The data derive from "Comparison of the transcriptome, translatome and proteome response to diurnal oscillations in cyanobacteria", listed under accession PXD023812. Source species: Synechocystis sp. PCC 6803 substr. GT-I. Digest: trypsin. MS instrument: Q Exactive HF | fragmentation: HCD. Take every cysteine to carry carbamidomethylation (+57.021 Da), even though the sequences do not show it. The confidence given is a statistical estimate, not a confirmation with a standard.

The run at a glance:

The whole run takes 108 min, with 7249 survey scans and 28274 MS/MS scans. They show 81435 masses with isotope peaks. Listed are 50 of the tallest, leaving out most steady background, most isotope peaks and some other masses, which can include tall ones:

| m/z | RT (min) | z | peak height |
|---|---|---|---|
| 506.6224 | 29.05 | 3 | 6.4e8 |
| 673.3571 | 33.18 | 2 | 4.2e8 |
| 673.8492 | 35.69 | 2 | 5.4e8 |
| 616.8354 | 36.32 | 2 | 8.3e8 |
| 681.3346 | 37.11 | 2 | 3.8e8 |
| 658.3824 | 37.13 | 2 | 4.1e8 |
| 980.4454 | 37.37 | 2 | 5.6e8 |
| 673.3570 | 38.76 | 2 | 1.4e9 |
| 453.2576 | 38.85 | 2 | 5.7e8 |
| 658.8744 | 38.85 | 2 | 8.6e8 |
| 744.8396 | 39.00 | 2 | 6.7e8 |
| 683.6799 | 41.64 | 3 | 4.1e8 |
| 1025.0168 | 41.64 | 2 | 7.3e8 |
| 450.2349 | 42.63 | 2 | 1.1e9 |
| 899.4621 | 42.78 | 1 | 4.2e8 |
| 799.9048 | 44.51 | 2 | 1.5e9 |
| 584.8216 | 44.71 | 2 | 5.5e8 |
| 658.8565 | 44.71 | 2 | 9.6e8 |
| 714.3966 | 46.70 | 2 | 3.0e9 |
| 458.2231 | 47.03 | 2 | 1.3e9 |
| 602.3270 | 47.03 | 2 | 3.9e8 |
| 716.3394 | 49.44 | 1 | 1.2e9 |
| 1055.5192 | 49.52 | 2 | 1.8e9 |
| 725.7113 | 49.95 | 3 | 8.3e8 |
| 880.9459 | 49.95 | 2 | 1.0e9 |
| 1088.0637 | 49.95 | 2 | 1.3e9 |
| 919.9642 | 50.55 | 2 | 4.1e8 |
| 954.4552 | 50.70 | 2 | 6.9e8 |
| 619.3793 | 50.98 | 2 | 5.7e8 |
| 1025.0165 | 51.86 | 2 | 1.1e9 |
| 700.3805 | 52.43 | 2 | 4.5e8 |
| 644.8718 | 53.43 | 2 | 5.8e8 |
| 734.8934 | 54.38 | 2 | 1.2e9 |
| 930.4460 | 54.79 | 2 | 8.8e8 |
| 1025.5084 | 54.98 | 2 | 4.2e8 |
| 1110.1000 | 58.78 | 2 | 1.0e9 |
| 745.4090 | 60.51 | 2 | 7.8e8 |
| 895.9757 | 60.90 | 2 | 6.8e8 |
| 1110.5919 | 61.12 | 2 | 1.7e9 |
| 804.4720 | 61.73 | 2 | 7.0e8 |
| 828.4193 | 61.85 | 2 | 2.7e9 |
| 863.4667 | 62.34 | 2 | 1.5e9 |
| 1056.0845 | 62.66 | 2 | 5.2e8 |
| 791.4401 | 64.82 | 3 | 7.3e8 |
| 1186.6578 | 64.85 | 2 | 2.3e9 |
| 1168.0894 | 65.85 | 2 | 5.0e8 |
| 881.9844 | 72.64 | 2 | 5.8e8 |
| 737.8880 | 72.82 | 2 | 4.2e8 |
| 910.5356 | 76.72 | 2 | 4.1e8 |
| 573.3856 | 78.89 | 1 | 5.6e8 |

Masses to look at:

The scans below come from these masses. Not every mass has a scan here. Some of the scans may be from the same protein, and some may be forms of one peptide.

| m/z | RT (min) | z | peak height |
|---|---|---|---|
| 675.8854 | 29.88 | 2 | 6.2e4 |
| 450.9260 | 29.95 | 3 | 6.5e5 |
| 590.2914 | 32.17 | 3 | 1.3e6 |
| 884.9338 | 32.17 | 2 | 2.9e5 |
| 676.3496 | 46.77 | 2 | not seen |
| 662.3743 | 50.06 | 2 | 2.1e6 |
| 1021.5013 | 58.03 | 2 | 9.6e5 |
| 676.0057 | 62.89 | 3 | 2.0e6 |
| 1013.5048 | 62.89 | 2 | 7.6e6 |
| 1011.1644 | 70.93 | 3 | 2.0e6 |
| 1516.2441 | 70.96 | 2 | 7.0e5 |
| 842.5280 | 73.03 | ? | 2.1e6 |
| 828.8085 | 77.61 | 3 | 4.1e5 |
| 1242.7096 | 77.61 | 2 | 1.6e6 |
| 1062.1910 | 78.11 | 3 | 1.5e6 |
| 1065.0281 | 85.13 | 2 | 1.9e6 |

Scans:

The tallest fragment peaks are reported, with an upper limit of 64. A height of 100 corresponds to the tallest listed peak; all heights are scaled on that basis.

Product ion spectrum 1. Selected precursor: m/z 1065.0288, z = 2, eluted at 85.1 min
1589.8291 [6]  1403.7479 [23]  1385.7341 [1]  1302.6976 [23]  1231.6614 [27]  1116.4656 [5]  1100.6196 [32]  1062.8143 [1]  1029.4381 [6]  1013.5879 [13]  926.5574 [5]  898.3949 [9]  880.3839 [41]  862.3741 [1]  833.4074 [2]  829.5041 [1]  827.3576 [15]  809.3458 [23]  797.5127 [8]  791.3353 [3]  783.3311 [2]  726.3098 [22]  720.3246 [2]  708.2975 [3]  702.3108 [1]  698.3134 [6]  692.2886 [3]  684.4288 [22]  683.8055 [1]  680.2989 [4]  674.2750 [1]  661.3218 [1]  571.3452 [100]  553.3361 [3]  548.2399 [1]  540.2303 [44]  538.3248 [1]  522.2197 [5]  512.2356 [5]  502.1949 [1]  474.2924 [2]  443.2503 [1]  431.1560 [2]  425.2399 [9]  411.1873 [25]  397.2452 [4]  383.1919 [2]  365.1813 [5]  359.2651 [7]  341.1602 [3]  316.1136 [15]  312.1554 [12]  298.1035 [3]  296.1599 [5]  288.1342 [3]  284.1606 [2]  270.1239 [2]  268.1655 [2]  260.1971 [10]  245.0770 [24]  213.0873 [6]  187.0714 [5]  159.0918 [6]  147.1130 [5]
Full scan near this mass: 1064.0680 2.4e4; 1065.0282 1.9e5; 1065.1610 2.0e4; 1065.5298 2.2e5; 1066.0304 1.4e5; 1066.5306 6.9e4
Fragment ions: [(147.1130, "y_1 +K"), (260.1971, "y_2 +L"), (359.2651, "y_3 +V"), (474.2924, "y_4 +D"), (571.3452, "y_5 +P"), (684.4288, "y_6 +L"), (797.5127, "y_7 +L"), (926.5574, "y_8 +E"), (1013.5879, "y_9 +S"), (1100.6196, "y_10 +S"), (1231.6614, "y_11 +M"), (1302.6976, "y_12 +A"), (1403.7479, "y_13 +T"), (1589.8291, "y_14 +W"), (296.1599, "b_3 +(pyro)-QLA"), (411.1873, "b_4 +D"), (540.2303, "b_5 +E"), (726.3098, "b_6 +W"), (827.3576, "b_7 +T"), (898.3949, "b_8 +A"), (1029.4381, "b_9 +M"), (1116.4656, "b_10 +S"), (553.3361, "y_5-H2O"), (1385.7341, "y_13-H2O"), (522.2197, "b_5-H2O"), (708.2975, "b_6-H2O"), (809.3458, "b_7-H2O"), (880.3839, "b_8-H2O"), (268.1655, "a_3"), (383.1919, "a_4"), (512.2356, "a_5"), (698.3134, "a_6"), (187.0714, "AD internal"), (213.0873, "PD internal"), (245.0770, "DE internal"), (270.1239, "WT-H2O internal"), (288.1342, "WT internal"), (298.1035, "ADE-H2O internal"), (312.1554, "PDV internal"), (316.1136, "ADE internal"), (425.2399, "LPDV internal"), (431.1560, "DEW internal"), (443.2503, "SELL internal"), (502.1949, "ADEW internal"), (159.0918, "imm. W")]
Best hit: (pyro)-QLADEWTAMSSELLPDVLK
Posterior probability: 0.99
Also possible: none in contention

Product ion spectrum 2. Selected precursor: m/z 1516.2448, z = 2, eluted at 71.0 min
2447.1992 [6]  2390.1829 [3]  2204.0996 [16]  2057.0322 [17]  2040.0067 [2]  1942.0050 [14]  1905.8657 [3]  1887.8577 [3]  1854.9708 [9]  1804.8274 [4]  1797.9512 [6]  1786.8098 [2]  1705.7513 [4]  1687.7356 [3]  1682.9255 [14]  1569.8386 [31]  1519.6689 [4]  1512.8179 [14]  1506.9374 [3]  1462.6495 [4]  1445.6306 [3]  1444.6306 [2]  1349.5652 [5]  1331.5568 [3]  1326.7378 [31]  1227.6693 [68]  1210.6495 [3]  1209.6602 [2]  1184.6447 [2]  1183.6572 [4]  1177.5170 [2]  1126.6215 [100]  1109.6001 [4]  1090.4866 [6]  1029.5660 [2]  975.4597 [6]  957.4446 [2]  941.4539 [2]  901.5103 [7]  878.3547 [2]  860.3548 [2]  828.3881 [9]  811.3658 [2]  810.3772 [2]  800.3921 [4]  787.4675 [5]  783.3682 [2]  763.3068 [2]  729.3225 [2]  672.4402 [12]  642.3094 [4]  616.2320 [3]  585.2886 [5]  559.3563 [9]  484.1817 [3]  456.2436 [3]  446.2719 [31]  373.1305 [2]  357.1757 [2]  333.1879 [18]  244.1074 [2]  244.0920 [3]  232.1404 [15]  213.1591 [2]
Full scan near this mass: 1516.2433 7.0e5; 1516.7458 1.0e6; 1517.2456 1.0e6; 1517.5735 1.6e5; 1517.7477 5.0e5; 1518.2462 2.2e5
Fragment ions: [(232.1404, "y_2 +GR"), (333.1879, "y_3 +T"), (446.2719, "y_4 +L"), (559.3563, "y_5 +I"), (672.4402, "y_6 +L"), (787.4675, "y_7 +D"), (901.5103, "y_8 +N"), (1029.5660, "y_9 +Q"), (1126.6215, "y_10 +P"), (1227.6693, "y_11 +T"), (1326.7378, "y_12 +V"), (1512.8179, "y_13 +W"), (1569.8386, "y_14 +G"), (1682.9255, "y_15 +L"), (1797.9512, "y_16 +D"), (1854.9708, "y_17 +G"), (1942.0050, "y_18 +S"), (2057.0322, "y_19 +D"), (2204.0996, "y_20 +F"), (2390.1829, "y_21 +W"), (2447.1992, "y_22 +G"), (213.1591, "b_2 +VL"), (456.2436, "b_4 +DQ"), (585.2886, "b_5 +E"), (642.3094, "b_6 +G"), (828.3881, "b_7 +W"), (975.4597, "b_8 +F"), (1090.4866, "b_9 +D"), (1177.5170, "b_10 +S"), (1349.5652, "b_12 +GD"), (1462.6495, "b_13 +L"), (1519.6689, "b_14 +G"), (1705.7513, "b_15 +W"), (1804.8274, "b_16 +V"), (1905.8657, "b_17 +T"), (1109.6001, "y_10-NH3"), (1209.6602, "y_11-H2O"), (1210.6495, "y_11-NH3"), (2040.0067, "y_19-NH3"), (810.3772, "b_7-H2O"), (811.3658, "b_7-NH3"), (957.4446, "b_8-H2O"), (1331.5568, "b_12-H2O"), (1444.6306, "b_13-H2O"), (1445.6306, "b_13-NH3"), (1687.7356, "b_15-H2O"), (1786.8098, "b_16-H2O"), (1887.8577, "b_17-H2O"), (800.3921, "a_7"), (244.0920, "DQ internal"), (244.1074, "GW internal"), (357.1757, "LDQ internal")]
Best hit: VLDQEGWFDSGDLGWVTPQNDLILTGR
Posterior probability: 0.99
Also possible: none in contention

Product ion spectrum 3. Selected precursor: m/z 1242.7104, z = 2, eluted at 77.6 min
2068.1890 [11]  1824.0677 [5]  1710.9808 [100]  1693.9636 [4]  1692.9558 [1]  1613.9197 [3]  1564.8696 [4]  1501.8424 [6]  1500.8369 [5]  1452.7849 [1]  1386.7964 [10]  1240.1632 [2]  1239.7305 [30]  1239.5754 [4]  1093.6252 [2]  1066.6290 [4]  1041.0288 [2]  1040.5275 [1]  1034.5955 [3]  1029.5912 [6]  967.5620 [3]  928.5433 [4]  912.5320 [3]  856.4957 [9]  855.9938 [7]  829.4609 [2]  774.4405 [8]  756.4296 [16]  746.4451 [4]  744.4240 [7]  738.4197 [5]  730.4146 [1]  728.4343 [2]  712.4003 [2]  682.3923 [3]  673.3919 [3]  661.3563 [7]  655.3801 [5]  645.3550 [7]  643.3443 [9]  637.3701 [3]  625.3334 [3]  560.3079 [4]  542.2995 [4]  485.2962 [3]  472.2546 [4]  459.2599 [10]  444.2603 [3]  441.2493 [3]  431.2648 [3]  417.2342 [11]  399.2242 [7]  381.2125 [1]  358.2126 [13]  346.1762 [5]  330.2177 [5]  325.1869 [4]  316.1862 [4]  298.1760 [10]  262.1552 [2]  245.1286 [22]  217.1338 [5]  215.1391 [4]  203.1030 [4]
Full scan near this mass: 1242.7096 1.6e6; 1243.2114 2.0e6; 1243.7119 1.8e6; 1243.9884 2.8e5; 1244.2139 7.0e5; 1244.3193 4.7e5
Fragment ions: [(645.3550, "y_6"), (744.4240, "y_7 +V"), (928.5433, "y_9 +AI"), (1029.5912, "y_10 +T"), (1239.7305, "y_12 +PI"), (1386.7964, "y_13 +F"), (1500.8369, "y_14 +N"), (1613.9197, "y_15 +L"), (1710.9808, "y_16 +P"), (855.9938, "y_16^2"), (1824.0677, "y_17 +I"), (912.5320, "y_17^2"), (2068.1890, "y_19 +PF"), (1034.5955, "y_19^2"), (203.1030, "b_2 +TT"), (316.1862, "b_3 +L"), (417.2342, "b_4 +T"), (661.3563, "b_6 +PF"), (774.4405, "b_7 +I"), (1692.9558, "y_16-H2O"), (1693.9636, "y_16-NH3"), (298.1760, "b_3-H2O"), (399.2242, "b_4-H2O"), (643.3443, "b_6-H2O"), (756.4296, "b_7-H2O"), (746.4451, "a_7"), (215.1391, "TL internal"), (217.1338, "PF-CO internal"), (245.1286, "PF internal"), (325.1869, "PLN internal"), (346.1762, "TPF internal"), (358.2126, "PFI internal"), (459.2599, "LTPF internal"), (472.2546, "PLNF internal"), (682.3923, "PFIPLN internal"), (856.4957, "y_16^2 iso1"), (1501.8424, "y_14 iso1")]
Best hit: TTLTPFIPLNFPITAIVGQEAIK
Posterior probability: 0.99
Also possible: none in contention

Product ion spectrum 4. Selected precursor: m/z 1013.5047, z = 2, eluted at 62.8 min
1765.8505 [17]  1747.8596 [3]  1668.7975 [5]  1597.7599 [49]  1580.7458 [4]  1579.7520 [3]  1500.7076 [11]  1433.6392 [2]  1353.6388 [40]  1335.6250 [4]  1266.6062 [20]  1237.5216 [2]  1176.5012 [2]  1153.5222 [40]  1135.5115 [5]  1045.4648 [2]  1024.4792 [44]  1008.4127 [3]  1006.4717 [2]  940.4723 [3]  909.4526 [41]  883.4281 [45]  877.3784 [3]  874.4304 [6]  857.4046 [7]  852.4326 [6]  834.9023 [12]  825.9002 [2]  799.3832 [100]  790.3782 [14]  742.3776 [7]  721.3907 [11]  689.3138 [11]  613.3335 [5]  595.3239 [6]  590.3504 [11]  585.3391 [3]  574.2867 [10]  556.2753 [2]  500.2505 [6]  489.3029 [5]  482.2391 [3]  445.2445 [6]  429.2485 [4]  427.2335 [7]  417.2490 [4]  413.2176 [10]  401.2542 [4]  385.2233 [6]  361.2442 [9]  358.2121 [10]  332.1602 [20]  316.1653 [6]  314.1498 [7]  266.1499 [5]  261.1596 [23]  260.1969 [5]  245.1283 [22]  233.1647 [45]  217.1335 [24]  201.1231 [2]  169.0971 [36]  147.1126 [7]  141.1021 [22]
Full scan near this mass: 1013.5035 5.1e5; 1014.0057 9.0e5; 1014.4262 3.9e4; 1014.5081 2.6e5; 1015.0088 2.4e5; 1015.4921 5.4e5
Fragment ions: [(147.1126, "y_1 +K"), (260.1969, "y_2 +L"), (361.2442, "y_3 +T"), (489.3029, "y_4 +Q"), (590.3504, "y_5 +T"), (721.3907, "y_6 +M"), (852.4326, "y_7 +M"), (909.4526, "y_8 +G"), (1024.4792, "y_9 +N(deam)"), (1153.5222, "y_10 +E"), (1266.6062, "y_11 +L"), (1353.6388, "y_12 +S"), (1500.7076, "y_13 +F"), (1597.7599, "y_14 +P"), (799.3832, "y_14^2"), (1668.7975, "y_15 +A"), (834.9023, "y_15^2"), (1765.8505, "y_16 +P"), (883.4281, "y_16^2"), (261.1596, "b_2 +FI"), (358.2121, "b_3 +P"), (429.2485, "b_4 +A"), (1006.4717, "y_9-H2O"), (1135.5115, "y_10-H2O"), (1335.6250, "y_12-H2O"), (1579.7520, "y_14-H2O"), (1580.7458, "y_14-NH3"), (790.3782, "y_14-H2O^2"), (825.9002, "y_15-H2O^2"), (874.4304, "y_16-H2O^2"), (233.1647, "a_2"), (401.2542, "a_4"), (141.1021, "PA-CO internal"), (169.0971, "PA internal"), (201.1231, "SL internal"), (217.1335, "PF-CO internal"), (245.1283, "PF internal"), (266.1499, "PAP internal"), (314.1498, "PFS-H2O internal"), (316.1653, "APF internal"), (332.1602, "PFS internal"), (413.2176, "PAPF internal"), (445.2445, "PFSL internal"), (500.2505, "PAPFS internal"), (574.2867, "PFSLE internal"), (613.3335, "PAPFSL internal"), (689.3138, "PFSLEN(deam) internal")]
Best hit: FIPAPFSLEN(deam)GMMTQTLK
Posterior probability: 0.99
Also possible: none in contention

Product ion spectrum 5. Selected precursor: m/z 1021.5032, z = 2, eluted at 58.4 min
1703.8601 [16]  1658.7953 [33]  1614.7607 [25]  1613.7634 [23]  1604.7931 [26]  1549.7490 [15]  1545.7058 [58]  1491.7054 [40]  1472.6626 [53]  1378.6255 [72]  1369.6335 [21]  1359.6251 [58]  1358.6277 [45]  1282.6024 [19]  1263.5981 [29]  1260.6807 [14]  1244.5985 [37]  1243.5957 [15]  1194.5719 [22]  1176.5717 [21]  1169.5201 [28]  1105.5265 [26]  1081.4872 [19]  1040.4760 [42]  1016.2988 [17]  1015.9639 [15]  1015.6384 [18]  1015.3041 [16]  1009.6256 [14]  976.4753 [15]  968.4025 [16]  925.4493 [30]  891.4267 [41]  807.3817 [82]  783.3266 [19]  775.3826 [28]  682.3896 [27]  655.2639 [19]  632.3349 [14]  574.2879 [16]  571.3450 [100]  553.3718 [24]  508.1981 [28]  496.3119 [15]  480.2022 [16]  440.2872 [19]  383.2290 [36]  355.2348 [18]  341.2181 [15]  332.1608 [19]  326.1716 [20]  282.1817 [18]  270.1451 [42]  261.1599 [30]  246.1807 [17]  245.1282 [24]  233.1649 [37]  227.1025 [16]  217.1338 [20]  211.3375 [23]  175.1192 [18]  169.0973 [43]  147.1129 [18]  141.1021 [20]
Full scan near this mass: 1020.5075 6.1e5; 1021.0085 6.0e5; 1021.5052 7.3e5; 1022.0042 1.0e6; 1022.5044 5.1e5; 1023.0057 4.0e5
Fragment ions: [(147.1129, "y_1 +K"), (925.4493, "y_8"), (1040.4760, "y_9 +N(deam)"), (1169.5201, "y_10 +E"), (1282.6024, "y_11 +L"), (1369.6335, "y_12 +S"), (1613.7634, "y_14 +PF"), (807.3817, "y_14^2"), (891.4267, "y_16^2 +PA"), (261.1599, "b_2 +FI"), (976.4753, "y_9-CH4SO"), (1105.5265, "y_10-CH4SO"), (1549.7490, "y_14-CH4SO"), (775.3826, "y_14-CH4SO^2"), (233.1649, "a_2"), (282.1817, "IPA internal"), (332.1608, "PFS internal"), (574.2879, "PFSLE internal"), (1614.7607, "y_14 iso1")]
Best hit: FIPAPFSLEN(deam)GMM(ox)TQTLK
Posterior probability: 0.50
Also possible: FIPAPFSLEN(deam)GM(ox)MTQTLK, 0.40

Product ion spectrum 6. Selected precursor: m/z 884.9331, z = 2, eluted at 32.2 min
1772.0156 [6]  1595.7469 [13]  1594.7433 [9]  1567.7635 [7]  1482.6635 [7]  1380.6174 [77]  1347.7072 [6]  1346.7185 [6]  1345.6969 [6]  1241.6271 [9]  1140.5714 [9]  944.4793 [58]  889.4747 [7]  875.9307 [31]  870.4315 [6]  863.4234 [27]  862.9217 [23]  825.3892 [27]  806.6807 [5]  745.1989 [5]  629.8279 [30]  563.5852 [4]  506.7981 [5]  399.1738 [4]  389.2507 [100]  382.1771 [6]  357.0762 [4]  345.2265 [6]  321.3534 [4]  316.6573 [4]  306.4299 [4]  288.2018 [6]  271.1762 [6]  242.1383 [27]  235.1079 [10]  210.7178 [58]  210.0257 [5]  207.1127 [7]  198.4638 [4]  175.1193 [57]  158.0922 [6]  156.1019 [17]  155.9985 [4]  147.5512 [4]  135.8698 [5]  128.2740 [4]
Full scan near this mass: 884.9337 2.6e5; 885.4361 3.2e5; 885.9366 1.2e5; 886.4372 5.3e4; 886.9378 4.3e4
Fragment ions: [(175.1193, "y_1 +R"), (288.2018, "y_2 +L"), (389.2507, "y_3 +T"), (944.4793, "y_8"), (629.8279, "y_11^2 +TGR"), (235.1079, "b_2 +SF"), (382.1771, "b_3 +F"), (825.3892, "b_7"), (1380.6174, "b_12"), (1594.7433, "b_14 +TL"), (158.0922, "y_1-NH3"), (271.1762, "y_2-NH3"), (1140.5714, "y_10-NH3"), (1241.6271, "y_11-NH3"), (207.1127, "a_2"), (875.9307, "precursor-H2O^2"), (1595.7469, "b_14 iso1")]
Best hit: SFFETGRPQSQDTLR
Posterior probability: 0.99
Also possible: none in contention

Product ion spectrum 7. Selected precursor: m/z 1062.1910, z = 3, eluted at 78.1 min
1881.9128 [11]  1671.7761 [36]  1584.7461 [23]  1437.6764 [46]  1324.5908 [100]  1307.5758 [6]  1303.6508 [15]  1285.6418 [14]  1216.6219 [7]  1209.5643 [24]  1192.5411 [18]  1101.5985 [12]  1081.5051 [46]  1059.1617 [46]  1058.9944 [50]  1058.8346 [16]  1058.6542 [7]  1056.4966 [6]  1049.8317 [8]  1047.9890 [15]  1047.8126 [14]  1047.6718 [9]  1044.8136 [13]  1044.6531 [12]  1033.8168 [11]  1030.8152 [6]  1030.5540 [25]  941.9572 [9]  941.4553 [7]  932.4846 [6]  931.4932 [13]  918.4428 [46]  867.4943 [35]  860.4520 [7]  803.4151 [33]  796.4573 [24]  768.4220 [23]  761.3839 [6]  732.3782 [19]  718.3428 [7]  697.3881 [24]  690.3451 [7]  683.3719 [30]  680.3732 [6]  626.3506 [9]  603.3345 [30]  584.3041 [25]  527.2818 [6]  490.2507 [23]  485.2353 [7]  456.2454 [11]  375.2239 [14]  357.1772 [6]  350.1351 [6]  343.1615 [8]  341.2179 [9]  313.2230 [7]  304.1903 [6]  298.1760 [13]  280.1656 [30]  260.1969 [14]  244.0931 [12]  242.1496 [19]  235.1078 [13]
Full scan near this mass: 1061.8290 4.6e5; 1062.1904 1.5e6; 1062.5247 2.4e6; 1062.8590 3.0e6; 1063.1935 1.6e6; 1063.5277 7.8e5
Fragment ions: [(260.1969, "y_2 +LK"), (375.2239, "y_3 +D"), (490.2507, "y_4 +D"), (603.3345, "y_5 +L"), (732.3782, "y_6 +E"), (803.4151, "y_7 +A"), (918.4428, "y_8 +D"), (1081.5051, "y_9 +Y"), (1209.5643, "y_10 +Q"), (1324.5908, "y_11 +D"), (1437.6764, "y_12 +I"), (1584.7461, "y_13 +F"), (1671.7761, "y_14 +S"), (1881.9128, "y_16 +PI"), (941.4553, "y_16^2"), (242.1496, "b_3 +VAA"), (341.2179, "b_4 +V"), (456.2454, "b_5 +D"), (584.3041, "b_6 +Q"), (683.3719, "b_7 +V"), (796.4573, "b_8 +L"), (867.4943, "b_9 +A"), (1030.5540, "b_10 +Y"), (1101.5985, "b_11 +A"), (1216.6219, "b_12 +D"), (1303.6508, "b_13 +S"), (1192.5411, "y_10-NH3"), (1307.5758, "y_11-NH3"), (1285.6418, "b_13-H2O"), (313.2230, "a_4"), (235.1078, "AY internal"), (244.0931, "DQ internal"), (280.1656, "SPI-H2O internal"), (298.1760, "SPI internal"), (343.1615, "VDQ internal"), (350.1351, "YAD internal"), (357.1772, "IDQ internal"), (941.9572, "y_16^2 iso1")]
Best hit: VAAVDQVLAYADSPISFIDQYDAELDDLK
Posterior probability: 0.99
Also possible: none in contention

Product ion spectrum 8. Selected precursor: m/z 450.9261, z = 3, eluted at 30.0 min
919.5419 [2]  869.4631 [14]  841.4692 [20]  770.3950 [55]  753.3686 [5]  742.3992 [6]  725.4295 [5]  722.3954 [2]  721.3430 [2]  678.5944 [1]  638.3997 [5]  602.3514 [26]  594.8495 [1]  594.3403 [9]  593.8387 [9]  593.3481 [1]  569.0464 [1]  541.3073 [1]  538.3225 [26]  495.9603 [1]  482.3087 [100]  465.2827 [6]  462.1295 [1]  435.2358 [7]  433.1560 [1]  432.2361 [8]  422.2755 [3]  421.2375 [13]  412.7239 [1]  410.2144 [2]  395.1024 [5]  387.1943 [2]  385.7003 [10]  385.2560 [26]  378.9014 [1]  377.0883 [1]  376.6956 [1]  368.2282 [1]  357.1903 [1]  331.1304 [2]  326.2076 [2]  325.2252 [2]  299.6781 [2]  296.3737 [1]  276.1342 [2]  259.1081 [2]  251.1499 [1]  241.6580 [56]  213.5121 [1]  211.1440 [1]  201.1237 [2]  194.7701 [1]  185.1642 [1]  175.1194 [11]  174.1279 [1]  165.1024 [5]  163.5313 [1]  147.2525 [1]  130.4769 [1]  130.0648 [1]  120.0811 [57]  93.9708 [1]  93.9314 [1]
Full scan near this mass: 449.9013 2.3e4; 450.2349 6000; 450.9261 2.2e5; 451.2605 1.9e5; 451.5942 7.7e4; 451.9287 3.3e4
Fragment ions: [(175.1194, "y_1 +R"), (385.2560, "y_3 +PI"), (482.3087, "y_4 +P"), (241.6580, "y_4^2"), (638.3997, "y_6 +GV"), (725.4295, "y_7 +S"), (919.5419, "y_9 +PP"), (538.3225, "y_10^2 +R"), (602.3514, "y_11^2 +Q"), (276.1342, "b_2 +FQ"), (432.2361, "b_3 +R"), (357.1903, "b_6^2 +PPS"), (770.3950, "b_7 +G"), (385.7003, "b_7^2"), (869.4631, "b_8 +V"), (435.2358, "b_8^2"), (368.2282, "y_3-NH3"), (465.2827, "y_4-NH3"), (593.3481, "y_11-H2O^2"), (593.8387, "y_11-NH3^2"), (259.1081, "b_2-NH3"), (753.3686, "b_7-NH3"), (376.6956, "b_7-H2O^2"), (742.3992, "a_7"), (841.4692, "a_8"), (211.1440, "PI internal"), (120.0811, "imm. F"), (594.3403, "y_11-NH3^2 iso1")]
Best hit: FQRPPSGVPPIR
Posterior probability: 0.99
Also possible: none in contention

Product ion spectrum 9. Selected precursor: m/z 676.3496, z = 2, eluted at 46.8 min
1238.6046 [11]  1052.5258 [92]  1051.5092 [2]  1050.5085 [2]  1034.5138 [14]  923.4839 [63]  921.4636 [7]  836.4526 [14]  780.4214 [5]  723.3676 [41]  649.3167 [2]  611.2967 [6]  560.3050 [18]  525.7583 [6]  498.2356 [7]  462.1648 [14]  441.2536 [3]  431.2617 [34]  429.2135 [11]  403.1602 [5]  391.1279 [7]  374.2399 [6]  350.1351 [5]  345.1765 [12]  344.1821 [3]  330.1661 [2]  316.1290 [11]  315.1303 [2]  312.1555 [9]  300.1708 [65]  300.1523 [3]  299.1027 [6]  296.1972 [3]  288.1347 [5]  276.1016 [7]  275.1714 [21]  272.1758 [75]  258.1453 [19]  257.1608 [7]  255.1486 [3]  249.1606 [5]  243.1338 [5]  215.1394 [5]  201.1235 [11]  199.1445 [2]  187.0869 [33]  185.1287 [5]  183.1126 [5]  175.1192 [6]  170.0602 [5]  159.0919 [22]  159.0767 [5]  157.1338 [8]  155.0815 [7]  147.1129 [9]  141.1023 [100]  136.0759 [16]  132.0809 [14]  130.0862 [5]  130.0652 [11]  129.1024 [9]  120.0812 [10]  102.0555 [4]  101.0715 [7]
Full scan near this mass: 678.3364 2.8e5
Fragment ions: [(147.1129, "y_1 +K"), (275.1714, "y_2 +Q"), (374.2399, "y_3 +V"), (431.2617, "y_4 +G"), (560.3050, "y_5 +E"), (723.3676, "y_6 +Y"), (836.4526, "y_7 +L"), (923.4839, "y_8 +S"), (1052.5258, "y_9 +E"), (1238.6046, "y_10 +W"), (300.1708, "b_2 +LW"), (429.2135, "b_3 +E"), (129.1024, "y_1-H2O"), (130.0862, "y_1-NH3"), (257.1608, "y_2-H2O"), (258.1453, "y_2-NH3"), (1034.5138, "y_9-H2O"), (611.2967, "y_10-NH3^2"), (498.2356, "b_4-H2O"), (272.1758, "a_2"), (183.1126, "SL-H2O internal"), (201.1235, "SL internal"), (288.1347, "WE-CO internal"), (312.1555, "ESL-H2O internal"), (316.1290, "WE internal"), (330.1661, "ESL internal"), (350.1351, "YEG internal"), (403.1602, "WES internal"), (101.0715, "imm. Q"), (102.0555, "imm. E"), (136.0759, "imm. Y"), (159.0919, "imm. W")]
Best hit: LWESLYEGVQK
Posterior probability: 0.99
Also possible: none in contention

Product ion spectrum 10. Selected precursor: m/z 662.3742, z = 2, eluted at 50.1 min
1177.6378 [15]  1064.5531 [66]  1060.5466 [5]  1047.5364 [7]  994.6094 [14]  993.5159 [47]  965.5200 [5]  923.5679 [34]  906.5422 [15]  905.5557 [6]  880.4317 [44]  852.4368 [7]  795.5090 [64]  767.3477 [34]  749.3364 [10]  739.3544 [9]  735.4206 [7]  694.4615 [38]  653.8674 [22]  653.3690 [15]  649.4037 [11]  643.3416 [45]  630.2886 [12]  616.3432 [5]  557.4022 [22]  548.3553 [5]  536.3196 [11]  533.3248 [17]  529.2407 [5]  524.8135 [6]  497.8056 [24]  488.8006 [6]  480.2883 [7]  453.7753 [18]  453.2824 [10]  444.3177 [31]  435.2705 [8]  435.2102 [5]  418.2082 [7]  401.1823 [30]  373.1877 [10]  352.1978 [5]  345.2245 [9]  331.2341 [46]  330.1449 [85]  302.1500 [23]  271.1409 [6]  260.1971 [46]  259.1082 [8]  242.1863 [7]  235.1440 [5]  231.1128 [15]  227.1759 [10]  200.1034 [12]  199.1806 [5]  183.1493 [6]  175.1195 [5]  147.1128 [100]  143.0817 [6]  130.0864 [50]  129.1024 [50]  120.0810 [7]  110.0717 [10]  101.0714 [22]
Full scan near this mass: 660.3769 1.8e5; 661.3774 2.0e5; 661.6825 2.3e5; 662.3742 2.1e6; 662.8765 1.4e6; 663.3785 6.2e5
Fragment ions: [(147.1128, "y_1 +K"), (260.1971, "y_2 +L"), (331.2341, "y_3 +A"), (444.3177, "y_4 +L"), (557.4022, "y_5 +L"), (694.4615, "y_6 +H"), (795.5090, "y_7 +T"), (923.5679, "y_8 +Q"), (994.6094, "y_9 +A"), (497.8056, "y_9^2"), (533.3248, "y_10^2 +A"), (259.1082, "b_2 +(pyro)-QF"), (330.1449, "b_3 +A"), (401.1823, "b_4 +A"), (529.2407, "b_5 +Q"), (630.2886, "b_6 +T"), (767.3477, "b_7 +H"), (880.4317, "b_8 +L"), (993.5159, "b_9 +L"), (1064.5531, "b_10 +A"), (1177.6378, "b_11 +L"), (129.1024, "y_1-H2O"), (130.0864, "y_1-NH3"), (242.1863, "y_2-H2O"), (905.5557, "y_8-H2O"), (906.5422, "y_8-NH3"), (453.2824, "y_8-H2O^2"), (453.7753, "y_8-NH3^2"), (488.8006, "y_9-H2O^2"), (524.8135, "y_10-NH3^2"), (749.3364, "b_7-H2O"), (1047.5364, "b_10-NH3"), (231.1128, "a_2"), (302.1500, "a_3"), (373.1877, "a_4"), (739.3544, "a_7"), (852.4368, "a_8"), (965.5200, "a_9"), (653.3690, "precursor-H2O^2"), (653.8674, "precursor-NH3^2"), (143.0817, "AA internal"), (199.1806, "LL-CO internal"), (200.1034, "AQ internal"), (227.1759, "LL internal"), (271.1409, "AAQ internal"), (352.1978, "THL internal"), (418.2082, "FAAQ internal"), (435.2705, "HLLA internal"), (101.0714, "imm. Q"), (110.0717, "imm. H"), (120.0810, "imm. F")]
Best hit: (pyro)-QFAAQTHLLALK
Posterior probability: 0.99
Also possible: none in contention

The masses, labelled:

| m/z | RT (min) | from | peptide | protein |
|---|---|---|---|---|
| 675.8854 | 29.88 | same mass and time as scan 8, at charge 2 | FQRPPSGVPPIR | Sll1089 protein (P74251) |
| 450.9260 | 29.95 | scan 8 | FQRPPSGVPPIR | Sll1089 protein (P74251) |
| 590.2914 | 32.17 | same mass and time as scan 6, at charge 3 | SFFETGRPQSQDTLR | Sll1089 protein (P74251) |
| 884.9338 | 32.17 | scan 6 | SFFETGRPQSQDTLR | Sll1089 protein (P74251) |
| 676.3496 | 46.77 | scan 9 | LWESLYEGVQK | Long-chain-fatty-acid CoA ligase (P73004) |
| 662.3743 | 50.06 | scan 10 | (pyro)-QFAAQTHLLALK | tar |
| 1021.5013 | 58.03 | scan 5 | FIPAPFSLEN(deam)GMM(ox)TQTLK (site uncertain) | Long-chain-fatty-acid CoA ligase (P73004) |
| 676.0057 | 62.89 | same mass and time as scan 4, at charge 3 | FIPAPFSLEN(deam)GMMTQTLK | Long-chain-fatty-acid CoA ligase (P73004) |
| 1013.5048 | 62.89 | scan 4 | FIPAPFSLEN(deam)GMMTQTLK | Long-chain-fatty-acid CoA ligase (P73004) |
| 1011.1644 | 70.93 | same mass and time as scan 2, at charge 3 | VLDQEGWFDSGDLGWVTPQNDLILTGR | Long-chain-fatty-acid CoA ligase (P73004) |
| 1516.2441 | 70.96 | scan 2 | VLDQEGWFDSGDLGWVTPQNDLILTGR | Long-chain-fatty-acid CoA ligase (P73004) |
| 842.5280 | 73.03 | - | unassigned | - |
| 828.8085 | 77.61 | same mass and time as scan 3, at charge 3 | TTLTPFIPLNFPITAIVGQEAIK | chlD |
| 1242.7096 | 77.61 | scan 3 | TTLTPFIPLNFPITAIVGQEAIK | chlD |
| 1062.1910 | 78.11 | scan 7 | VAAVDQVLAYADSPISFIDQYDAELDDLK | chlD |
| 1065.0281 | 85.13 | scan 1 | (pyro)-QLADEWTAMSSELLPDVLK | Slr1800 protein (P72814) |

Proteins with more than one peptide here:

- Scans 2, 4, 5 and 9: 3 peptides of Long-chain-fatty-acid CoA ligase (slr1609, P73004). These scans cover residues 333-343, 521-547 and 661-678 of its 696 residues.
- Scans 3 and 7: 2 peptides of Magnesium-chelatase subunit ChlD (chlD, P72772). These scans cover residues 2-24 and 225-253 of its 676 residues.
- Scans 6 and 8: 2 peptides of Sll1089 protein (sll1089, P74251). These scans cover residues 34-60 of its 213 residues.